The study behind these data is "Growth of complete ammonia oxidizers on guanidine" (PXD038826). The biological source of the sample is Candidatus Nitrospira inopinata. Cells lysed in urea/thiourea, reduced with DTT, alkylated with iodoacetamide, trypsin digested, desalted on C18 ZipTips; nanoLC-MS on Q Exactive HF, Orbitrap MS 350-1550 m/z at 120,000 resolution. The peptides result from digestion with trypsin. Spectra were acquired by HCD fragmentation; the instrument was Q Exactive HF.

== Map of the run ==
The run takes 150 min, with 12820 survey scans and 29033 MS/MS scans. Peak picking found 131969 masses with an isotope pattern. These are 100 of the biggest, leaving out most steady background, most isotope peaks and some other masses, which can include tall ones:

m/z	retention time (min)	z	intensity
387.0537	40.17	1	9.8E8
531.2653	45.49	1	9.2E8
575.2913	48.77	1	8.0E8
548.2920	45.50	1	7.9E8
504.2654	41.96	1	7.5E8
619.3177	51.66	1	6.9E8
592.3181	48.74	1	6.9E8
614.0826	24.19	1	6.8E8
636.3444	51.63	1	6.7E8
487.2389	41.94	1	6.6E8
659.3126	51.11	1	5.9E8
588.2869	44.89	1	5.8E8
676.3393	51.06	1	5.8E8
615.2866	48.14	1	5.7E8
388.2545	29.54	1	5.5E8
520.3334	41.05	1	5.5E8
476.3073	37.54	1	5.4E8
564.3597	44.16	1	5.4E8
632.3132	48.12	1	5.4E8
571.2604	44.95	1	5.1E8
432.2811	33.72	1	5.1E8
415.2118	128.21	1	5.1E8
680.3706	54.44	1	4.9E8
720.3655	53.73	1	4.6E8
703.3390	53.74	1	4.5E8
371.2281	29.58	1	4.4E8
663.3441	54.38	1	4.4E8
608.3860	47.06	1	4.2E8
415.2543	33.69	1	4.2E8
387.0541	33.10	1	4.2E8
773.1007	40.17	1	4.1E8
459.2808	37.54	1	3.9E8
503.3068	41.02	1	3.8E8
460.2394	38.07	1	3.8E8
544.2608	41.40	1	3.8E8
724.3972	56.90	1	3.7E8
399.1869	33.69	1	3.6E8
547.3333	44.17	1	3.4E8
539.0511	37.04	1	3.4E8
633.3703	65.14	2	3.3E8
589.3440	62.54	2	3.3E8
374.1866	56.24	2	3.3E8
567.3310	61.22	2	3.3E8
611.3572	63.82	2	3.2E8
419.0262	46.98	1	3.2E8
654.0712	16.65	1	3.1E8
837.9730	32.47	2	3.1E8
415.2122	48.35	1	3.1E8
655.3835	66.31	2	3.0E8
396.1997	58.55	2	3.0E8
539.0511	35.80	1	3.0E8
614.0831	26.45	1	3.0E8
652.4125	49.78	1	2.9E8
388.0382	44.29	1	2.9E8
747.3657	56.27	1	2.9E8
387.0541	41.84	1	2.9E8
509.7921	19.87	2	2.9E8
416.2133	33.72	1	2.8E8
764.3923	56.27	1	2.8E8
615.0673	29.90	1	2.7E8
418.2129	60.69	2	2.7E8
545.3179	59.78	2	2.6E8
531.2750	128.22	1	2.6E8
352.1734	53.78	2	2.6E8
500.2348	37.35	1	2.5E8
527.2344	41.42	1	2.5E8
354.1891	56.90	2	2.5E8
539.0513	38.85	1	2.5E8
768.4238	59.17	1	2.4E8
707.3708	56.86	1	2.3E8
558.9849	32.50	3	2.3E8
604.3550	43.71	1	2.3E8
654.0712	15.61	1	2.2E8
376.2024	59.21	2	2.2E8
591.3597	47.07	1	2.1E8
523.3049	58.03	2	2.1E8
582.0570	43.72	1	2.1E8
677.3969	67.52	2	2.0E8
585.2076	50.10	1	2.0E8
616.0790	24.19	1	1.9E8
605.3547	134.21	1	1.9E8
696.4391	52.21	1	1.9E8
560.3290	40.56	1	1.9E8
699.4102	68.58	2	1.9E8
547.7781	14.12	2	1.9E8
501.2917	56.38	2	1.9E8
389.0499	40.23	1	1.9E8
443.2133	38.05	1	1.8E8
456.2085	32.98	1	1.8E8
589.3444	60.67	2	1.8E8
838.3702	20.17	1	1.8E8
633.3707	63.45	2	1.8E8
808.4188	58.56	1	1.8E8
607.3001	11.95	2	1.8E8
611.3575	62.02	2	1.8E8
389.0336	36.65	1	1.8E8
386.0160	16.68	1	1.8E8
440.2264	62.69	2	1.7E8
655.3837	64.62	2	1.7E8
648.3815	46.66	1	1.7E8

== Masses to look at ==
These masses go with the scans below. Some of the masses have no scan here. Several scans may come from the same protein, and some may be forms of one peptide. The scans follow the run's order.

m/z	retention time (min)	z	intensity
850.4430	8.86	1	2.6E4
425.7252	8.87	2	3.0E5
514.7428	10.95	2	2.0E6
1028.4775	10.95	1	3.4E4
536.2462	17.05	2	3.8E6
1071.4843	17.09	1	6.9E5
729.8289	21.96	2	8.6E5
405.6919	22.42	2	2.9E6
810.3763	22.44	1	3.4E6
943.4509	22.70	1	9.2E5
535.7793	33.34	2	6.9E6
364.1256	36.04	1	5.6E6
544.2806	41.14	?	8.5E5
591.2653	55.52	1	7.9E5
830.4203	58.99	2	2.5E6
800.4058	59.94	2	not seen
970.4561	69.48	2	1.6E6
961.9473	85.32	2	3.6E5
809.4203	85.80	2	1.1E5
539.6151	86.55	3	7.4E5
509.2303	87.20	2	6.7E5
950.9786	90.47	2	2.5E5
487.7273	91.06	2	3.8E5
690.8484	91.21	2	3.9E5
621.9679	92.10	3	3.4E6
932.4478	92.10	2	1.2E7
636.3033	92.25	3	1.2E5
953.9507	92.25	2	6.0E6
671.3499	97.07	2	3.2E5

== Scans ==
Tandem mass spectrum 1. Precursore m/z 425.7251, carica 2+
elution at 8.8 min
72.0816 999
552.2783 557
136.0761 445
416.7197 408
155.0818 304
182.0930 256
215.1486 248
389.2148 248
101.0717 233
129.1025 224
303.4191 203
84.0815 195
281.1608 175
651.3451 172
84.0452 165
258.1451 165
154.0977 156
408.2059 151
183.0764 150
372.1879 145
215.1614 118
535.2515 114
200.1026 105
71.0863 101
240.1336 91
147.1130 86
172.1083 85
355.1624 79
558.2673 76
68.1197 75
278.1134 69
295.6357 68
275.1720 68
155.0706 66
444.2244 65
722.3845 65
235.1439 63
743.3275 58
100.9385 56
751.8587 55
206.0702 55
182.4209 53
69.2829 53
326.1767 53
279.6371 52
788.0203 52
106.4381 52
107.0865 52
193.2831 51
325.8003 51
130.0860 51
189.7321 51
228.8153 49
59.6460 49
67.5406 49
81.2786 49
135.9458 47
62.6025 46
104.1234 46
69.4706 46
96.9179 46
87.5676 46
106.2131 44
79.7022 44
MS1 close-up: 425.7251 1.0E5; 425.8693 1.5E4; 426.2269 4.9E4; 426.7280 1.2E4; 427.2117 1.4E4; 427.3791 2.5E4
Likeliest peptide: QAVYNQK (0.98)
Interpreted peaks: imm V = 72.0816 | imm Q-NH3 = 84.0452 | imm K-NH3 = 84.0815 | a1 = 101.0717 | y1-H2O = 129.1025 | y1-NH3 = 130.0860 | imm Y = 136.0761 | y1 = 147.1130 | a2 = 172.1083 | b2-H2O = 182.0930 | b2-NH3 = 183.0764 | b2 = 200.1026 | y2-NH3 = 258.1451 | y2 = 275.1720 | int. YN = 278.1134 | b3-H2O = 281.1608 | y5++ = 326.1767 | y3-NH3 = 372.1879 | y3 = 389.2148 | p-H2O++ = 416.7197 | b4-H2O = 444.2244 | y4-NH3 = 535.2515 | y4 = 552.2783 | b5-H2O = 558.2673 | y5 = 651.3451 | y6 = 722.3845

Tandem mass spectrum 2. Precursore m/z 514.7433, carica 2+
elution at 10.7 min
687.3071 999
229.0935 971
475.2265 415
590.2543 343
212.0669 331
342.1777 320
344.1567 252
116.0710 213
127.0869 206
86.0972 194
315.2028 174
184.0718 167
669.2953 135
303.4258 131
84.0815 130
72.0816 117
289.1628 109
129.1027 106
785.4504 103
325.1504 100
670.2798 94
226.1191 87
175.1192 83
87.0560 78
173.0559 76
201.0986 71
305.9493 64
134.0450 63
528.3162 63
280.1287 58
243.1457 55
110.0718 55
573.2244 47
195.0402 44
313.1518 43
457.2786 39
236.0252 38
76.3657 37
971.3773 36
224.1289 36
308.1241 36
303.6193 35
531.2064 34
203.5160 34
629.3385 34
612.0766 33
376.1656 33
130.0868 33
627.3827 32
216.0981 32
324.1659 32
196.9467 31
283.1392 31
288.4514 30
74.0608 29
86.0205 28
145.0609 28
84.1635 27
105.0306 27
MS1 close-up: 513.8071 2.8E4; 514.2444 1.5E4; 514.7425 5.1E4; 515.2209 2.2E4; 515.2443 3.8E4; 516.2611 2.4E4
Likeliest peptide: NNLPDGENR (0.98)
Interpreted peaks: imm L/I = 86.0972 | a1 = 87.0560 | int. DG-CO = 145.0609 | int. DG = 173.0559 | y1 = 175.1192 | a2 = 201.0986 | b2-NH3 = 212.0669 | b2 = 229.0935 | y2 = 289.1628 | b3-H2O = 324.1659 | b3-NH3 = 325.1504 | b3 = 342.1777 | y6++ = 344.1567 | y4 = 475.2265 | y5-NH3 = 573.2244 | y5 = 590.2543 | y6-H2O = 669.2953 | y6-NH3 = 670.2798 | y6 = 687.3071

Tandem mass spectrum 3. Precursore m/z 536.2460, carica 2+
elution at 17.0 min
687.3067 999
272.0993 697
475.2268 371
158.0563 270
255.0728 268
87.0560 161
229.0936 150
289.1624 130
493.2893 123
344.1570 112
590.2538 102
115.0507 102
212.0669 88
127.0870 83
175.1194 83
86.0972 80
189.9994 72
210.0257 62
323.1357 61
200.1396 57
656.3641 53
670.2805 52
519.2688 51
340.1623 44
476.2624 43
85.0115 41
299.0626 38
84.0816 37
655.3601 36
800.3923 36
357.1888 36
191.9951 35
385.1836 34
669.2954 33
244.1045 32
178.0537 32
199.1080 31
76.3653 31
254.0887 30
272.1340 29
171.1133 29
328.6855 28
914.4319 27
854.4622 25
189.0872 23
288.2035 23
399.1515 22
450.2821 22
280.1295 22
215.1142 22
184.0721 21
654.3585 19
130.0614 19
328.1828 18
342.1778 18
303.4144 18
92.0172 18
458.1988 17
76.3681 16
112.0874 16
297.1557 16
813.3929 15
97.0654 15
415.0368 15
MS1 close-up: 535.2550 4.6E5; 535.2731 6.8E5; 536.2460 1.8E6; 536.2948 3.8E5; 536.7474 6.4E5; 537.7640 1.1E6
Relative to scan 2, the neutral mass is about 43.01 Da heavier. Recurring here: that scan's y1, y2, y4, y5, y6 and y6++. Moved by the same mass: that scan's b2 to 272.0993, b3 to 385.1836.
Likeliest peptide: [Carbamyl]-NNLPDGENR (0.90)
Interpreted peaks: imm L/I = 86.0972 | imm N = 87.0560 | imm R-NH3 = 112.0874 | a1 = 130.0614 | b1 = 158.0563 | y1 = 175.1194 | a2 = 244.1045 | b2-H2O = 254.0887 | b2-NH3 = 255.0728 | b2 = 272.0993 | y2-NH3 = 272.1340 | y2 = 289.1624 | y6++ = 344.1570 | a3 = 357.1888 | b3 = 385.1836 | int. PDGE = 399.1515 | y4-NH3 = 458.1988 | y4 = 475.2268 | y5 = 590.2538 | y6-H2O = 669.2954 | y6-NH3 = 670.2805 | y6 = 687.3067 | y7 = 800.3923 | y8 = 914.4319

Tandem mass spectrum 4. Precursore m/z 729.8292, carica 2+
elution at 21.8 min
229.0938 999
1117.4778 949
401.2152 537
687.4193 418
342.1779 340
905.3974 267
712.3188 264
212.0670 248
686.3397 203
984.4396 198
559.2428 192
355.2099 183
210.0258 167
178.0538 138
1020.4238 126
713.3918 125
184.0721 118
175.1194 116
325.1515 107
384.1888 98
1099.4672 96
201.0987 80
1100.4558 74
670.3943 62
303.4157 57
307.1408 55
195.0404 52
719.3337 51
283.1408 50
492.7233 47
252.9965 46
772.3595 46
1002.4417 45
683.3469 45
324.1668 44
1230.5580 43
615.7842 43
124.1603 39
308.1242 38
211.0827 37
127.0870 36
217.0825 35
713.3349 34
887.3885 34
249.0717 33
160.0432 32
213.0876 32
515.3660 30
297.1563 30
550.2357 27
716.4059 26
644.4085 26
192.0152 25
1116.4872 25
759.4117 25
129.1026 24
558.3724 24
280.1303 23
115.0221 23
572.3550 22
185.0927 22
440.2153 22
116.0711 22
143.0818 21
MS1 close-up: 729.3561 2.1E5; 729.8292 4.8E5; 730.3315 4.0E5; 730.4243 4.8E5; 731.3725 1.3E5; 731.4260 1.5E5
Relative to scan 2, this peptide measures about 430.17 Da heavier. The peaks in common include that scan's b2 and b3. Shifted by that mass, divided by the ion's charge: that scan's y2 to 719.3337 (y6 here), y4 to 905.3974 (y8 here), y5 to 1020.4238 (y9 here), y6 to 1117.4778 (y10 here), y6++ to 559.2428 (y10++ here).
Likeliest peptide: NNLPDGENRVTDD (0.99)
Interpreted peaks: int. PD-CO = 185.0927 | a2 = 201.0987 | b2-H2O = 211.0827 | b2-NH3 = 212.0670 | int. PD = 213.0876 | int. TD = 217.0825 | b2 = 229.0938 | y2 = 249.0717 | b3-H2O = 324.1668 | b3-NH3 = 325.1515 | b3 = 342.1779 | int. NLPD = 440.2153 | y10-H2O++ = 550.2357 | y10++ = 559.2428 | y11++ = 615.7842 | y6 = 719.3337 | y8-H2O = 887.3885 | y8 = 905.3974 | y9 = 1020.4238 | y10-H2O = 1099.4672 | y10-NH3 = 1100.4558 | y10 = 1117.4778 | y11 = 1230.5580

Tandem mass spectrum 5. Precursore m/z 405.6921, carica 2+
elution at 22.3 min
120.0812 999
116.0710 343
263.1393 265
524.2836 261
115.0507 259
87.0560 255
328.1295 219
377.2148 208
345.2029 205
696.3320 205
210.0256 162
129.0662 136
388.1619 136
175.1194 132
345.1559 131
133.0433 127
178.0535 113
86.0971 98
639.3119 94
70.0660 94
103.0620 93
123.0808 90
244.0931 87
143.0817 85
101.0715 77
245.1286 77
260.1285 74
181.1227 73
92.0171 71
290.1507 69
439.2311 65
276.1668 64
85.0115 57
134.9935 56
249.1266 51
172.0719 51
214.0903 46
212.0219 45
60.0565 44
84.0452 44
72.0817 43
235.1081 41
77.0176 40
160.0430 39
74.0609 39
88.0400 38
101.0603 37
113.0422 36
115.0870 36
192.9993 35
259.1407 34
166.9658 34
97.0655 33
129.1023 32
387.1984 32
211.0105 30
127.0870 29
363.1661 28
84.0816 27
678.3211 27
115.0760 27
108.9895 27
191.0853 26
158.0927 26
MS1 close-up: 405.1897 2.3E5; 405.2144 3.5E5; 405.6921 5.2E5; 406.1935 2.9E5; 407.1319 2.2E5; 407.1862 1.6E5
Likeliest peptide: [Carbamyl]-AGDFTTR (0.85)
Interpreted peaks: imm T = 74.0609 | a1 = 87.0560 | imm D = 88.0400 | b1 = 115.0507 | imm F = 120.0812 | y1-NH3 = 158.0927 | b2 = 172.0719 | y1 = 175.1194 | y2-NH3 = 259.1407 | y2 = 276.1668 | y3 = 377.2148 | y4 = 524.2836 | y5 = 639.3119 | y6-H2O = 678.3211 | y6 = 696.3320

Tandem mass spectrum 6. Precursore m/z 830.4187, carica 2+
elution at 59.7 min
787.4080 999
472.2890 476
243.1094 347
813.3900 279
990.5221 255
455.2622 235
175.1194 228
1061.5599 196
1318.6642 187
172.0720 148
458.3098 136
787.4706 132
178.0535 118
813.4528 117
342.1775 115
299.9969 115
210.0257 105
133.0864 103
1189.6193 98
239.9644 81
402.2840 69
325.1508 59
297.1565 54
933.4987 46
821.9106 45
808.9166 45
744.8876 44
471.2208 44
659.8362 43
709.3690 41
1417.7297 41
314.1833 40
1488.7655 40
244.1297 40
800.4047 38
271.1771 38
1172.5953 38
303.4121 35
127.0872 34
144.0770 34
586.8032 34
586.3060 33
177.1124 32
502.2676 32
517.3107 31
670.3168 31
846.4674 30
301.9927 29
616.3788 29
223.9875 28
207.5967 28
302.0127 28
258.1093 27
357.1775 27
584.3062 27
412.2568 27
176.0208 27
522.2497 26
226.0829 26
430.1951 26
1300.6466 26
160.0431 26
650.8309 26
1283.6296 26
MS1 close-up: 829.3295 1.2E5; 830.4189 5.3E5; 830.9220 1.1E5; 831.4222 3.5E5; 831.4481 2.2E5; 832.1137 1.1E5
Likeliest peptide: [Carbamyl]-QAVEQAGSTEVDKVR (0.90)
Interpreted peaks: a1 = 144.0770 | b1 = 172.0720 | y1 = 175.1194 | b2-NH3 = 226.0829 | b2 = 243.1094 | int. DK = 244.1297 | int. EQ = 258.1093 | a3 = 314.1833 | b3-NH3 = 325.1508 | b3 = 342.1775 | int. VEQ = 357.1775 | y3 = 402.2840 | b4 = 471.2208 | y4 = 517.3107 | y11-H2O++ = 586.3060 | y11-NH3++ = 586.8032 | y5 = 616.3788 | y12-H2O++ = 650.8309 | y12++ = 659.8362 | b6 = 670.3168 | y13++ = 709.3690 | y14++ = 744.8876 | p-NH3++ = 821.9106 | y7 = 846.4674 | y8 = 933.4987 | y9 = 990.5221 | y10 = 1061.5599 | y11-NH3 = 1172.5953 | y11 = 1189.6193 | y12-H2O = 1300.6466 | y12 = 1318.6642 | y13 = 1417.7297 | y14 = 1488.7655

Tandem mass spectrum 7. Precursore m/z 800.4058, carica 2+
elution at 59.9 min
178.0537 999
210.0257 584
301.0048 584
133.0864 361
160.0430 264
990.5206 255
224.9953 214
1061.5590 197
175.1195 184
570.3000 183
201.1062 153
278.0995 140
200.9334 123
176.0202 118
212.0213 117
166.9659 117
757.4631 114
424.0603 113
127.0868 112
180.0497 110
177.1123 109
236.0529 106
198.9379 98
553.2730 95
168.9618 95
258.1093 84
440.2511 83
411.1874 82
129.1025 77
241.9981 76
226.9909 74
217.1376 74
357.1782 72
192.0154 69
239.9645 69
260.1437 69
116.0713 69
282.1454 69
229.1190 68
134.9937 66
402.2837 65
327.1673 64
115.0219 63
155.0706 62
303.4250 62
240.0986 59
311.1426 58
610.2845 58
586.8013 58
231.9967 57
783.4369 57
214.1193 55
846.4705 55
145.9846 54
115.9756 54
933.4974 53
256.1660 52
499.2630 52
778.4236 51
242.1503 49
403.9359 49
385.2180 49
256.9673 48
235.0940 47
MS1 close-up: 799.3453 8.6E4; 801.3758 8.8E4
Compared with scan 6, the neutral mass is about 60.03 Da lighter. The peaks in common include that scan's y1, y3, y7, y8, y9 and y10. Shifted by that mass: scan 6's b3 to 282.1454, b4 to 411.1874, b6 to 610.2845.
Likeliest peptide: [Gln->pyro-Glu]-QAVEQAGSTEVDKVR (0.90)
Interpreted peaks: y1 = 175.1195 | b3 = 282.1454 | y3 = 402.2837 | b4 = 411.1874 | y11-NH3++ = 586.8013 | b6 = 610.2845 | y7 = 846.4705 | y8 = 933.4974 | y9 = 990.5206 | y10 = 1061.5590

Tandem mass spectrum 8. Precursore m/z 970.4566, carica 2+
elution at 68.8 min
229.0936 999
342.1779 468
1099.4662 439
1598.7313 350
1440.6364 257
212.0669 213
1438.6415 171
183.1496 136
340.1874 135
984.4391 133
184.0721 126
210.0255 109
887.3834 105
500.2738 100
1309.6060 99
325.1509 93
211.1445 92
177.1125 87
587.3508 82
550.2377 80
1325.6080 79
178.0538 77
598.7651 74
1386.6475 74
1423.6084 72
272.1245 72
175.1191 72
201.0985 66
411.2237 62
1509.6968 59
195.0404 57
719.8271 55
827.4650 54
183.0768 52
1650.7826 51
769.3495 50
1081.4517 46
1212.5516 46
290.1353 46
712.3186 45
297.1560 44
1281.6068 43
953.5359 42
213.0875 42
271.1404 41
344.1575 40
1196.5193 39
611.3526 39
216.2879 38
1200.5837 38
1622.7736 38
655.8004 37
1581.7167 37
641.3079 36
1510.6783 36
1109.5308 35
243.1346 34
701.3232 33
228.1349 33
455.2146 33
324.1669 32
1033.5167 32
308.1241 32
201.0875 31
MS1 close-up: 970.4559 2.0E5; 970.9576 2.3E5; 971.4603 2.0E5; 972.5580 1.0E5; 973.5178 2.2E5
Relative to scan 4, this peptide measures about 481.25 Da heavier. Recurring here: scan 4's b2 and b3. Moved by the same mass: scan 4's y6 to 1200.5837 (y11 here), y8 to 1386.6475 (y13 here), y10 to 1598.7313 (y15 here).
Likeliest peptide: NNLPDGENRVTDDPIEAA (0.99)
Interpreted peaks: int. EA-H2O = 183.0768 | int. LP-CO = 183.1496 | int. EA = 201.0875 | a2 = 201.0985 | int. LP = 211.1445 | b2-NH3 = 212.0669 | int. PD = 213.0875 | int. NL = 228.1349 | b2 = 229.0936 | int. IE = 243.1346 | y3-H2O = 272.1245 | y3 = 290.1353 | b3-H2O = 324.1669 | b3-NH3 = 325.1509 | int. PIE = 340.1874 | b3 = 342.1779 | int. PIEA = 411.2237 | int. DPIE = 455.2146 | y5 = 500.2738 | y7-H2O = 712.3186 | b14++ = 769.3495 | b10 = 1109.5308 | y11 = 1200.5837 | b12 = 1325.6080 | y13 = 1386.6475 | b13-NH3 = 1423.6084 | b13 = 1440.6364 | y15-NH3 = 1581.7167 | y15 = 1598.7313 | a15 = 1622.7736 | b15 = 1650.7826

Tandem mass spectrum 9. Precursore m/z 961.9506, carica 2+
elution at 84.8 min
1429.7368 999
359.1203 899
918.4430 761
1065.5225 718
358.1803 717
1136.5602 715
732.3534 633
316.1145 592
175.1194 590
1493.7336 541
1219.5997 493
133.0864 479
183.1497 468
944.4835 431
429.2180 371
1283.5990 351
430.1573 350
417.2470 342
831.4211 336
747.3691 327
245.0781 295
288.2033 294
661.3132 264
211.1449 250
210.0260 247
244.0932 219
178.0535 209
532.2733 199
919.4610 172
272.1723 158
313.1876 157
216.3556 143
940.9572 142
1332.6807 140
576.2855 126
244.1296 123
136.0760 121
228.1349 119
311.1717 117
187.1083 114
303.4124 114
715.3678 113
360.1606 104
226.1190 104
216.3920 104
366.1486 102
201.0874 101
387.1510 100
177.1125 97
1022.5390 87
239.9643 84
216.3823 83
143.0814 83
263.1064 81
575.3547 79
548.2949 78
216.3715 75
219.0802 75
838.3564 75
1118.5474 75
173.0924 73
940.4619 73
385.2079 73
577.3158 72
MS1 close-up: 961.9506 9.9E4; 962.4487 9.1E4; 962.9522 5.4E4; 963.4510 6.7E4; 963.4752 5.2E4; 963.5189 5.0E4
Likeliest peptide: [Carbamyl]-AEDAPIM[Oxidation]AFSVAEDELR (0.85)
Interpreted peaks: int. AE-CO = 173.0924 | y1 = 175.1194 | int. PI-CO = 183.1497 | int. SV = 187.1083 | int. AE = 201.0874 | int. PI = 211.1449 | int. M[Oxidation]A = 219.0802 | b2 = 244.0932 | int. ED = 245.0781 | y2 = 288.2033 | int. EDA = 316.1145 | int. PIM[Oxidation] = 358.1803 | b3 = 359.1203 | int. M[Oxidation]AF = 366.1486 | y3 = 417.2470 | int. APIM[Oxidation] = 429.2180 | b4 = 430.1573 | y4 = 532.2733 | int. PIM[Oxidation]AF = 576.2855 | y5 = 661.3132 | y13-CH4SO++ = 715.3678 | y6 = 732.3534 | y13++ = 747.3691 | y7 = 831.4211 | y9 = 1065.5225 | y10-H2O = 1118.5474 | y10 = 1136.5602 | y11-CH4SO = 1219.5997 | y11 = 1283.5990 | y12-CH4SO = 1332.6807 | y13-CH4SO = 1429.7368 | y13 = 1493.7336

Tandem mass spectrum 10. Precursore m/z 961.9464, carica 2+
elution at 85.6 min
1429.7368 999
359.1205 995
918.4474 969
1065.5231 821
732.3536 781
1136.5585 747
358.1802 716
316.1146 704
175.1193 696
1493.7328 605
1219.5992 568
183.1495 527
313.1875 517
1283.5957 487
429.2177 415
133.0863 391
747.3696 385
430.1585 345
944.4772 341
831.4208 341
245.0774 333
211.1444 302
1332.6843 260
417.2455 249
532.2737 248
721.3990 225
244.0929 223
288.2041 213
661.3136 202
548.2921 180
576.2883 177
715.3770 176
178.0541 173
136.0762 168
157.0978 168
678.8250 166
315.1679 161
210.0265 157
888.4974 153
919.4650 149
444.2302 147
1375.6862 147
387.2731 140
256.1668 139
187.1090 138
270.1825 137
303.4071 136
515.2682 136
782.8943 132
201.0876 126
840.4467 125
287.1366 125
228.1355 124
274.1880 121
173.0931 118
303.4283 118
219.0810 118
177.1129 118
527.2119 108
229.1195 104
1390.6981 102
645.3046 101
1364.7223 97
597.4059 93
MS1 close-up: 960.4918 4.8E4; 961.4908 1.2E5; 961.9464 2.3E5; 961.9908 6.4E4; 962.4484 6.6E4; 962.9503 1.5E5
The same precursor as scan 9. Shared peaks include scan 9's y5, y6, y7, y9, y10, y11, y13 and y13++.
Likeliest peptide: [Carbamyl]-AEDAPIM[Oxidation]AFSVAEDELR (0.80)
Interpreted peaks: int. AE-CO = 173.0931 | y1 = 175.1193 | int. PI-CO = 183.1495 | int. SV = 187.1090 | int. AE = 201.0876 | int. PI = 211.1444 | int. M[Oxidation]A = 219.0810 | b2 = 244.0929 | int. ED = 245.0774 | y2 = 288.2041 | int. EDA = 316.1146 | int. PIM[Oxidation] = 358.1802 | b3 = 359.1205 | y3 = 417.2455 | int. APIM[Oxidation] = 429.2177 | b4 = 430.1585 | b5 = 527.2119 | y4 = 532.2737 | int. PIM[Oxidation]AF = 576.2883 | y5 = 661.3136 | y6 = 732.3536 | y13++ = 747.3696 | y14++ = 782.8943 | y7 = 831.4208 | y8 = 918.4474 | y9 = 1065.5231 | y10 = 1136.5585 | y11-CH4SO = 1219.5992 | y11 = 1283.5957 | y12-CH4SO = 1332.6843 | y13-CH4SO = 1429.7368 | y13 = 1493.7328

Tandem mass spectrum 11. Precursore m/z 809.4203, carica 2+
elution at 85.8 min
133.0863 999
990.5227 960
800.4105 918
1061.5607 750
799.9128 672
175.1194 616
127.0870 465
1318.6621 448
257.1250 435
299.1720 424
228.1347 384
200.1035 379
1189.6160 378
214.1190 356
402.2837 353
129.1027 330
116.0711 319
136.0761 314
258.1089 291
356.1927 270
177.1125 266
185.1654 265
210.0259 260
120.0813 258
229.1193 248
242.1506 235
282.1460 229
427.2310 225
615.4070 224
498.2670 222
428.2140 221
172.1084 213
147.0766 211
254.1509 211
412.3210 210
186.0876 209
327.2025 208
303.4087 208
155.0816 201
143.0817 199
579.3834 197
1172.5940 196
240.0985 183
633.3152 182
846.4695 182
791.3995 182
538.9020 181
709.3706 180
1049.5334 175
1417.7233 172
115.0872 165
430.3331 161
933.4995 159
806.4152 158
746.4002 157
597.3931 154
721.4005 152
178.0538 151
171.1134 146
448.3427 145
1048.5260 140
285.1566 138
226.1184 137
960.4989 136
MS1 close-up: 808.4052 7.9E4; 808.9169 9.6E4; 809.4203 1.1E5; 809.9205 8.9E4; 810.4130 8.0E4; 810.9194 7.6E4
Likeliest peptide: QAVEQAGSTEVDKVR as its M+1 isotope (0.99)
Interpreted peaks: int. AV = 171.1134 | a2 = 172.1084 | y1 = 175.1194 | b2 = 200.1035 | int. VE = 229.1193 | int. EQ-H2O = 240.0985 | int. QAG = 257.1250 | int. EQ = 258.1089 | b3-NH3 = 282.1460 | b3 = 299.1720 | y3 = 402.2837 | b4 = 428.2140 | y13++ = 709.3706 | p-H2O++ = 799.9128 | p-NH3++ = 800.4105 | y7 = 846.4695 | y8 = 933.4995 | y9 = 990.5227 | y10 = 1061.5607 | y11-NH3 = 1172.5940 | y11 = 1189.6160 | y12 = 1318.6621 | y13 = 1417.7233

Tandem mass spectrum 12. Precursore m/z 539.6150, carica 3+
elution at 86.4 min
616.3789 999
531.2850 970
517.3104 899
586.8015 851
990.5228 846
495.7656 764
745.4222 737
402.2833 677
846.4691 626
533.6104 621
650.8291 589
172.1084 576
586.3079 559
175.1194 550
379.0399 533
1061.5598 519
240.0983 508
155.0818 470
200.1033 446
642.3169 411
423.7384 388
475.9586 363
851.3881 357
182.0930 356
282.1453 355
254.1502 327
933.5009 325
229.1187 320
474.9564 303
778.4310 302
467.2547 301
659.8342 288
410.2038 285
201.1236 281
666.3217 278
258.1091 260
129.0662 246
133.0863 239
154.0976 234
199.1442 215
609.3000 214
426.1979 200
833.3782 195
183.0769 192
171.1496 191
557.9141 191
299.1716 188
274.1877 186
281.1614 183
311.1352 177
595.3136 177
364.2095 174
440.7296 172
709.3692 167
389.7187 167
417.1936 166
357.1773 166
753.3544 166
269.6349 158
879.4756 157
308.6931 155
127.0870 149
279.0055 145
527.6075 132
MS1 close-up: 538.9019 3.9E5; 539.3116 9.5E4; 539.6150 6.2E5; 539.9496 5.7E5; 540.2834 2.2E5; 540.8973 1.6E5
Compared with scan 7, the neutral mass is about 17.03 Da heavier. The peaks in common include scan 7's y1, y3, y7, y8, y9 and y10. Moved by the same mass: scan 7's b3 to 299.1716.
Likeliest peptide: QAVEQAGSTEVDKVR (0.99)
Interpreted peaks: int. AG = 129.0662 | a2 = 172.1084 | y1 = 175.1194 | b2-H2O = 182.0930 | b2-NH3 = 183.0769 | b2 = 200.1033 | int. VE-CO = 201.1236 | int. VE = 229.1187 | int. EQ-H2O = 240.0983 | int. EQ = 258.1091 | y2 = 274.1877 | b3-H2O = 281.1614 | b3-NH3 = 282.1453 | b3 = 299.1716 | y5++ = 308.6931 | int. VEQ = 357.1773 | y6-H2O++ = 364.2095 | y3 = 402.2833 | b4-H2O = 410.2038 | y7++ = 423.7384 | y8++ = 467.2547 | y9++ = 495.7656 | y4 = 517.3104 | y10++ = 531.2850 | p-H2O+++ = 533.6104 | y11-H2O++ = 586.3079 | y11-NH3++ = 586.8015 | y11++ = 595.3136 | b6-H2O = 609.3000 | y5 = 616.3789 | y12-H2O++ = 650.8291 | y12++ = 659.8342 | b7-H2O = 666.3217 | y13++ = 709.3692 | y6 = 745.4222 | b8-H2O = 753.3544 | y7 = 846.4691 | y8 = 933.5009 | y9 = 990.5228 | y10 = 1061.5598

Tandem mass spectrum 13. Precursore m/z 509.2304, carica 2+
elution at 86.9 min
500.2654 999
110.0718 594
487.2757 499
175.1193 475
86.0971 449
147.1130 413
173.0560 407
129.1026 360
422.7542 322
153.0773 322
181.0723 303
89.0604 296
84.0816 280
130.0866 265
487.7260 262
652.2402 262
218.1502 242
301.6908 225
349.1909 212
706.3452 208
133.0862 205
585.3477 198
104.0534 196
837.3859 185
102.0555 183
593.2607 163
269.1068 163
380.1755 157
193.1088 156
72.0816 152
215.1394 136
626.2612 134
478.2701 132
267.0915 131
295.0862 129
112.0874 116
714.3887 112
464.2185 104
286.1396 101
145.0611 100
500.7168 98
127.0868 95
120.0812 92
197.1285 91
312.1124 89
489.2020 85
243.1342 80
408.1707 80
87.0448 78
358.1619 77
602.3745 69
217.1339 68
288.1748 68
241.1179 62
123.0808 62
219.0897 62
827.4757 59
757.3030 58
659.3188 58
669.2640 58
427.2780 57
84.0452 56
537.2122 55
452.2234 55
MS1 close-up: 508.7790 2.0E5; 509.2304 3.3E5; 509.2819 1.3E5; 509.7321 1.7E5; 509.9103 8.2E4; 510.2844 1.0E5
Likeliest peptide: [Carbamyl]-HMLEDMAK (0.90)
Interpreted peaks: imm E-H2O = 84.0452 | imm K-NH3 = 84.0816 | imm L/I = 86.0971 | imm E = 102.0555 | imm M = 104.0534 | imm H = 110.0718 | y1-H2O = 129.1026 | y1-NH3 = 130.0866 | y1 = 147.1130 | a1 = 153.0773 | b1 = 181.0723 | y2 = 218.1502 | b2 = 312.1124 | y3 = 349.1909 | int. LED = 358.1619 | y4 = 464.2185 | int. MLED = 489.2020 | p-NH3++ = 500.7168 | y5 = 593.2607 | b5 = 669.2640 | y6 = 706.3452 | y7 = 837.3859

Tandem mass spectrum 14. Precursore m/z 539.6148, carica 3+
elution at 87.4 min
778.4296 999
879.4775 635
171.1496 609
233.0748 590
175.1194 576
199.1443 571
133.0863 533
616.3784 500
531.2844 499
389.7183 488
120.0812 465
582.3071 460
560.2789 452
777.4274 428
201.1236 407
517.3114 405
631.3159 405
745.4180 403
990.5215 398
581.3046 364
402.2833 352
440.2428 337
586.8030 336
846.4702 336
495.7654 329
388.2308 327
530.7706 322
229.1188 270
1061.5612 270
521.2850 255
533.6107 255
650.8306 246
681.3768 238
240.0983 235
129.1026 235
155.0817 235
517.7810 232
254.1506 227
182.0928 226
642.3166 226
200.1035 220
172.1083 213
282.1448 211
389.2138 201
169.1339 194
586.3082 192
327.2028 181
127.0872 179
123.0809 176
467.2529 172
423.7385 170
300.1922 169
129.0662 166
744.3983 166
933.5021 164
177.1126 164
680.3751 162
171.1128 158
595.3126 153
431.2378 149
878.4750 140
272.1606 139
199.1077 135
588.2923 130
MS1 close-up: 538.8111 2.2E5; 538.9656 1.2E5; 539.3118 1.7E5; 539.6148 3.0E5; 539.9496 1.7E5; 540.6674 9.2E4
Same precursor as scan 12. Recurring here: scan 12's y7++, y8, y8++, y9, y9++, y10, y10++ and y11++.
Likeliest peptide: QAVEQAGSTEVDKVR (0.99)
Interpreted peaks: a2 = 172.1083 | y1 = 175.1194 | b2-H2O = 182.0928 | b2 = 200.1035 | b3-NH3 = 282.1448 | y3 = 402.2833 | y7++ = 423.7385 | y8++ = 467.2529 | y9++ = 495.7654 | y4 = 517.3114 | y10++ = 531.2844 | p-H2O+++ = 533.6107 | y11-H2O++ = 586.3082 | y11-NH3++ = 586.8030 | y11++ = 595.3126 | y5 = 616.3784 | y12-H2O++ = 650.8306 | y6 = 745.4180 | y7 = 846.4702 | y8 = 933.5021 | y9 = 990.5215 | y10 = 1061.5612

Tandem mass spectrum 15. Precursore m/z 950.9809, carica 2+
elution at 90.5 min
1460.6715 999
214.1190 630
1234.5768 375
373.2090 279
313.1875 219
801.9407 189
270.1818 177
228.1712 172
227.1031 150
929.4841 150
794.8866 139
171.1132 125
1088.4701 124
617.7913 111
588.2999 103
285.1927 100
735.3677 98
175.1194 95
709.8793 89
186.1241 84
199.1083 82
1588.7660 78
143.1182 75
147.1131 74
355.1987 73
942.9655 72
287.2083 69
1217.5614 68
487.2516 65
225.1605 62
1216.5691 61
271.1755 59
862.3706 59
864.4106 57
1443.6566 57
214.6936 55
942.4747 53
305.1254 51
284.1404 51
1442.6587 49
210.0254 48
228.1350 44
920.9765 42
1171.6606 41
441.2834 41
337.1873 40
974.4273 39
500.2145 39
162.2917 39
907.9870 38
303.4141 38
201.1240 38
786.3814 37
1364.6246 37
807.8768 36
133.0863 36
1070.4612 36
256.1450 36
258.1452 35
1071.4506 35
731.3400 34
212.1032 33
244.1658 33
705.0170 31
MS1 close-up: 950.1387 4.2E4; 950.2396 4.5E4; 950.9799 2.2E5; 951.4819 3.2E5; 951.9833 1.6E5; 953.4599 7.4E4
Likeliest peptide: [Carbamyl]-GLVKPEPWSEFTNPEK (0.85)
Interpreted peaks: y1 = 147.1131 | a2 = 186.1241 | int. PE-CO = 199.1083 | int. NP = 212.1032 | b2 = 214.1190 | int. PE = 227.1031 | int. VK = 228.1712 | int. PW-CO = 256.1450 | y2-H2O = 258.1452 | int. PW = 284.1404 | a3 = 285.1927 | b3 = 313.1875 | y3-H2O = 355.1987 | y3 = 373.2090 | b4 = 441.2834 | y4 = 487.2516 | int. EPWS = 500.2145 | y5 = 588.2999 | y10++ = 617.7913 | y6 = 735.3677 | y13-NH3++ = 786.3814 | y13++ = 794.8866 | y7 = 864.4106 | y10-H2O = 1216.5691 | y10 = 1234.5768 | y12-H2O = 1442.6587 | y12-NH3 = 1443.6566 | y12 = 1460.6715 | y13 = 1588.7660

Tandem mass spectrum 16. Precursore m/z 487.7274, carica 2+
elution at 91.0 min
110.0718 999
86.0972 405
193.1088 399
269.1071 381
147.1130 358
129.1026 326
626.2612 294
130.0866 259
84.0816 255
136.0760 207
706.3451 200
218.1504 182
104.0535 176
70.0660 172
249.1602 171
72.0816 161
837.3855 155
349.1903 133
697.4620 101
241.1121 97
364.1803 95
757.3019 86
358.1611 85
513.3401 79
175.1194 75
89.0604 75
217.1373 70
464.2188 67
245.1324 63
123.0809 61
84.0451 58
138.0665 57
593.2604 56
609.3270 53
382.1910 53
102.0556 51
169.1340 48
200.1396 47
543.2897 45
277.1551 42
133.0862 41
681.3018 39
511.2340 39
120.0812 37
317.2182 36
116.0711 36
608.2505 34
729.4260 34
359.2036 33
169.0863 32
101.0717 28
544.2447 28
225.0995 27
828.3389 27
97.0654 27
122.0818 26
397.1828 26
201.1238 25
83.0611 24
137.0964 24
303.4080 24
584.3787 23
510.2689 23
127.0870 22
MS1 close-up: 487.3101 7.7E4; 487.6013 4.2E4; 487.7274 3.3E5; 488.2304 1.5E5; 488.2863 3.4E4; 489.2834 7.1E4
Relative to scan 13, the neutral mass is about 43.01 Da lighter. Shared peaks include scan 13's y1, y2, y3, y4, y5, y6 and y7. Shifted by that mass: that scan's b2 to 269.1071, b5 to 626.2612.
Likeliest peptide: HMLEDMAK (0.99)
Interpreted peaks: imm E-H2O = 84.0451 | imm K-NH3 = 84.0816 | imm L/I = 86.0972 | imm E = 102.0556 | imm M = 104.0535 | imm H = 110.0718 | y1-H2O = 129.1026 | y1-NH3 = 130.0866 | y1 = 147.1130 | y2-H2O = 200.1396 | y2-NH3 = 201.1238 | int. ML-CO = 217.1373 | y2 = 218.1504 | a2 = 241.1121 | int. ML = 245.1324 | b2 = 269.1071 | y3 = 349.1903 | int. LED = 358.1611 | b3-H2O = 364.1803 | b3 = 382.1910 | y4 = 464.2188 | b4 = 511.2340 | y5 = 593.2604 | b5-H2O = 608.2505 | b5 = 626.2612 | y6 = 706.3451 | b6 = 757.3019 | b7 = 828.3389 | y7 = 837.3855

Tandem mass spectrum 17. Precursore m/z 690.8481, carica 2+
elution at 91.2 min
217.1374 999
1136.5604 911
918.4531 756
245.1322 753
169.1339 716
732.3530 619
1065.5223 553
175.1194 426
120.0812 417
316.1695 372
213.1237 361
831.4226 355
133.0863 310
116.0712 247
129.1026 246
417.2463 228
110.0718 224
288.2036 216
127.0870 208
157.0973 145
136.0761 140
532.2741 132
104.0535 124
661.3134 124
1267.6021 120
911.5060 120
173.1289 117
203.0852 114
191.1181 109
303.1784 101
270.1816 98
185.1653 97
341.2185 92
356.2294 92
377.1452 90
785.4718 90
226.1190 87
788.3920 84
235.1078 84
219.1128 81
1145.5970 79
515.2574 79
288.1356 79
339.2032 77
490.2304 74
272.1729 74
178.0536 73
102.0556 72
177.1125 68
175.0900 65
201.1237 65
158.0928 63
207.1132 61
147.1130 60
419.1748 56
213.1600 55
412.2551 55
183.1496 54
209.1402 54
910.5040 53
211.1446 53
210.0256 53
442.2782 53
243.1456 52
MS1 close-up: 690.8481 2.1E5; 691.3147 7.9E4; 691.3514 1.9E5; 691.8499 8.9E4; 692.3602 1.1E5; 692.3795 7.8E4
Against scan 9, this peptide measures about 542.20 Da lighter. Recurring here: that scan's y2, y3, y4, y5, y6, y7, y9 and y10.
Likeliest peptide: IMAFSVAEDELR (0.99)
Interpreted peaks: imm E = 102.0556 | imm M = 104.0535 | imm F = 120.0812 | y1-NH3 = 158.0928 | int. MA-CO = 175.0900 | y1 = 175.1194 | int. AF-CO = 191.1181 | int. MA = 203.0852 | int. FS-CO = 207.1132 | a2 = 217.1374 | int. AF = 219.1128 | int. FS = 235.1078 | b2 = 245.1322 | y2 = 288.2036 | b3 = 316.1695 | y3 = 417.2463 | y4 = 532.2741 | y5 = 661.3134 | y6 = 732.3530 | y7 = 831.4226 | y8 = 918.4531 | y9 = 1065.5223 | y10 = 1136.5604 | y11 = 1267.6021

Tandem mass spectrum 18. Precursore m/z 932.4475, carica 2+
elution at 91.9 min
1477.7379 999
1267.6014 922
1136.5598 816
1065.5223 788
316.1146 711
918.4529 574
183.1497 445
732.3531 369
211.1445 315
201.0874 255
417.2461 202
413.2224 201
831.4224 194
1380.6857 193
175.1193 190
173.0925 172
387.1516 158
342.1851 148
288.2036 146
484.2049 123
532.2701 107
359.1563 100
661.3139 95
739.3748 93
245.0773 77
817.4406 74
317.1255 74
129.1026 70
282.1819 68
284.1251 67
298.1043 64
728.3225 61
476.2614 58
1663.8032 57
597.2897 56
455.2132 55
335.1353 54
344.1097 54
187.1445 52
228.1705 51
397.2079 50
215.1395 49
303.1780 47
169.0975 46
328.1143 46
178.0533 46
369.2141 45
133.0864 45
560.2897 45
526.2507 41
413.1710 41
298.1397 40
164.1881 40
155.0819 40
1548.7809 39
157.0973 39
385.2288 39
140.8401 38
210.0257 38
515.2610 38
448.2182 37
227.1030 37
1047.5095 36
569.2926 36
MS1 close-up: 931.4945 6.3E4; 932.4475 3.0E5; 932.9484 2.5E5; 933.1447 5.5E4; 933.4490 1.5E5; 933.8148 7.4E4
Relative to scan 17, the neutral mass is about 483.20 Da heavier. Recurring here: scan 17's y4, y5, y6, y7, y8, y9, y10 and y11. Moved by the same mass: that scan's b2 to 728.3225 (b7 here).
Likeliest peptide: AEDAPIMAFSVAEDELR (0.99)
Interpreted peaks: int. AP = 169.0975 | a2 = 173.0925 | y1 = 175.1193 | int. PI-CO = 183.1497 | b2 = 201.0874 | int. PI = 211.1445 | int. ED = 245.0773 | int. API = 282.1819 | int. DAP = 284.1251 | y2 = 288.2036 | b3-H2O = 298.1043 | b3 = 316.1146 | int. PIM = 342.1851 | a4 = 359.1563 | b4 = 387.1516 | int. DAPI = 397.2079 | int. APIM = 413.2224 | y3 = 417.2461 | b5 = 484.2049 | y4 = 532.2701 | int. PIMAF = 560.2897 | a6 = 569.2926 | b6 = 597.2897 | y5 = 661.3139 | b7 = 728.3225 | y6 = 732.3531 | y13++ = 739.3748 | y7 = 831.4224 | y8 = 918.4529 | y9-H2O = 1047.5095 | y9 = 1065.5223 | y10 = 1136.5598 | y11 = 1267.6014 | y12 = 1380.6857 | y13 = 1477.7379 | y14 = 1548.7809 | y15 = 1663.8032

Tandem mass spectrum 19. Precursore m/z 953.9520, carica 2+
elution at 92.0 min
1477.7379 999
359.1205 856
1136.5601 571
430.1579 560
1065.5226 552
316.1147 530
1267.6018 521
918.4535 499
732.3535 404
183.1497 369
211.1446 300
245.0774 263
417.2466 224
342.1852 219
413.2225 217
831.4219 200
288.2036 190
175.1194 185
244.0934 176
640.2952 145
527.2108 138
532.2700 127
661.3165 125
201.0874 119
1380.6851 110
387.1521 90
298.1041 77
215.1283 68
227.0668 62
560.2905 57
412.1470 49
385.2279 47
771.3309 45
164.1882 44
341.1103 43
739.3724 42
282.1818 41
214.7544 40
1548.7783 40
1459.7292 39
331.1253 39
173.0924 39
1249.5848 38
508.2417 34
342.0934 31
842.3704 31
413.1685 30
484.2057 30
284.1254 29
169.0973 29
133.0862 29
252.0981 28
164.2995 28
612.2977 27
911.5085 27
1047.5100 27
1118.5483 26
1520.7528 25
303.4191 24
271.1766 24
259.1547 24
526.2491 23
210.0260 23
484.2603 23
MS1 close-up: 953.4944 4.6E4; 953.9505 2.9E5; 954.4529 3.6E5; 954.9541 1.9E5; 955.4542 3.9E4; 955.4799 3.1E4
Relative to scan 9, this peptide measures about 16.00 Da lighter. Shared peaks include scan 9's y2, y3, y4, y5, y6, y7, y9 and y10. Shifted by that mass, divided by the ion's charge: scan 9's y11 to 1267.6018, y13 to 1477.7379, y13++ to 739.3724.
Likeliest peptide: [Carbamyl]-AEDAPIMAFSVAEDELR (0.85)
Interpreted peaks: int. AP = 169.0973 | int. AE-CO = 173.0924 | y1 = 175.1194 | int. PI-CO = 183.1497 | int. AE = 201.0874 | int. PI = 211.1446 | int. ED-H2O = 227.0668 | b2 = 244.0934 | int. ED = 245.0774 | y2-NH3 = 271.1766 | int. API = 282.1818 | int. DAP = 284.1254 | y2 = 288.2036 | int. EDA-H2O = 298.1041 | int. EDA = 316.1147 | a3 = 331.1253 | b3-H2O = 341.1103 | int. PIM = 342.1852 | b3 = 359.1205 | b4-H2O = 412.1470 | int. EDAP = 413.1685 | int. APIM = 413.2225 | y3 = 417.2466 | b4 = 430.1579 | b5 = 527.2108 | y4 = 532.2700 | int. PIMAF = 560.2905 | a6 = 612.2977 | b6 = 640.2952 | y5 = 661.3165 | y6 = 732.3535 | y13++ = 739.3724 | b7 = 771.3309 | y7 = 831.4219 | b8 = 842.3704 | y8 = 918.4535 | y9-H2O = 1047.5100 | y9 = 1065.5226 | y10-H2O = 1118.5483 | y10 = 1136.5601 | y11-H2O = 1249.5848 | y11 = 1267.6018 | y12 = 1380.6851 | y13-H2O = 1459.7292 | y13 = 1477.7379 | y14 = 1548.7783

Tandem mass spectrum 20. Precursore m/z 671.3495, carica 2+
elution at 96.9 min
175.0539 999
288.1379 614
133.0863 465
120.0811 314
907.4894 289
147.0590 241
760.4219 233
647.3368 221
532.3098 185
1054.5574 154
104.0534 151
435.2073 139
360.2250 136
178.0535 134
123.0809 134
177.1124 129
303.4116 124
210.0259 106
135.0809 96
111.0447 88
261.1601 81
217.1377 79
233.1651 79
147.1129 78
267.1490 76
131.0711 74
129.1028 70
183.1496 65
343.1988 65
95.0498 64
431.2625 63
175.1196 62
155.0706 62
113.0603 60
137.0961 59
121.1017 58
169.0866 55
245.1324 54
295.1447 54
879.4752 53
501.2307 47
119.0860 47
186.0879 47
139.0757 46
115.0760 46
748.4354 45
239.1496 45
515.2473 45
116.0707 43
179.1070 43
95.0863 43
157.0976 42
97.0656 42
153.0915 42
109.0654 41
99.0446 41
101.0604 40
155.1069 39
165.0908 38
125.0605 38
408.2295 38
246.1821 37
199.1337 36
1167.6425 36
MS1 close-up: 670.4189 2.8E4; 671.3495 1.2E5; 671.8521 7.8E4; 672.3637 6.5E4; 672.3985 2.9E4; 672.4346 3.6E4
Likeliest peptide: [Carbamyl]-MLFFLDTANVK (0.90)
Interpreted peaks: imm M = 104.0534 | imm F = 120.0811 | y1-H2O = 129.1028 | a1 = 147.0590 | y1 = 147.1129 | b1 = 175.0539 | int. AN = 186.0879 | int. LF-CO = 233.1651 | y2 = 246.1821 | int. LF = 261.1601 | int. FF-CO = 267.1490 | b2 = 288.1379 | int. FF = 295.1447 | y3-NH3 = 343.1988 | y3 = 360.2250 | int. LFF = 408.2295 | y4 = 431.2625 | b3 = 435.2073 | y5 = 532.3098 | y6 = 647.3368 | y7 = 760.4219 | y8 = 907.4894 | y9 = 1054.5574 | y10 = 1167.6425

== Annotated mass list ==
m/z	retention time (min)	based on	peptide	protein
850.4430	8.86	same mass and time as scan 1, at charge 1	QAVYNQK	urtA
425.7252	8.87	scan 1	QAVYNQK	urtA
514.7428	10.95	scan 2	NNLPDGENR	urtA
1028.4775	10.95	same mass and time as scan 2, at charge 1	NNLPDGENR	urtA
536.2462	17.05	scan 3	[Carbamyl]-NNLPDGENR	urtA
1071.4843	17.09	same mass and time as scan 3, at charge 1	[Carbamyl]-NNLPDGENR	urtA
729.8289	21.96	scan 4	NNLPDGENRVTDD	urtA
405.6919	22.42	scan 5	[Carbamyl]-AGDFTTR	bfr
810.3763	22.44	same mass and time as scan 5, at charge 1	[Carbamyl]-AGDFTTR	bfr
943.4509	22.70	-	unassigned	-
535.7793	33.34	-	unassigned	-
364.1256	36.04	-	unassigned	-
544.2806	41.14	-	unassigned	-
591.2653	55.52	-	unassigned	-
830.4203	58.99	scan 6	[Carbamyl]-QAVEQAGSTEVDKVR	urtA
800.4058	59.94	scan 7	[Gln->pyro-Glu]-QAVEQAGSTEVDKVR	urtA
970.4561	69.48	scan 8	NNLPDGENRVTDDPIEAA	urtA
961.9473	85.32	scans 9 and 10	[Carbamyl]-AEDAPIM[Oxidation]AFSVAEDELR	urtA
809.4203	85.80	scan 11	QAVEQAGSTEVDKVR as its M+1 isotope	urtA
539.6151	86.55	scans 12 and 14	QAVEQAGSTEVDKVR	urtA
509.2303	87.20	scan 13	[Carbamyl]-HMLEDMAK	bfr
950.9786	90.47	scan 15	[Carbamyl]-GLVKPEPWSEFTNPEK	urtA
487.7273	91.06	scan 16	HMLEDMAK	bfr
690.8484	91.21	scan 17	IMAFSVAEDELR	urtA
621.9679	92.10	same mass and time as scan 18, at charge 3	AEDAPIMAFSVAEDELR	urtA
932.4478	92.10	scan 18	AEDAPIMAFSVAEDELR	urtA
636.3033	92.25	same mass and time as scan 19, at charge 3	[Carbamyl]-AEDAPIMAFSVAEDELR	urtA
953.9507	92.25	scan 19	[Carbamyl]-AEDAPIMAFSVAEDELR	urtA
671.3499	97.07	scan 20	[Carbamyl]-MLFFLDTANVK	tal

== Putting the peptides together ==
- Scans 1, 2, 3, 4, 6, 7, 8, 9, 11, 12, 14, 15, 17, 18 and 19: 8 peptides of Urea ABC transporter, urea binding protein UrtA (urtA, A0A0S4KYR4, Candidatus Nitrospira). These scans cover residues 285-301, 340-357, 366-387 and 427-442 of its 456 residues. Scan 10 may belong here too.
- Scans 5, 13 and 16: 2 peptides of Bacterioferritin (bfr, A0A0S4KQW1, Candidatus Nitrospira). These scans cover residues 111-125 of its 158 residues.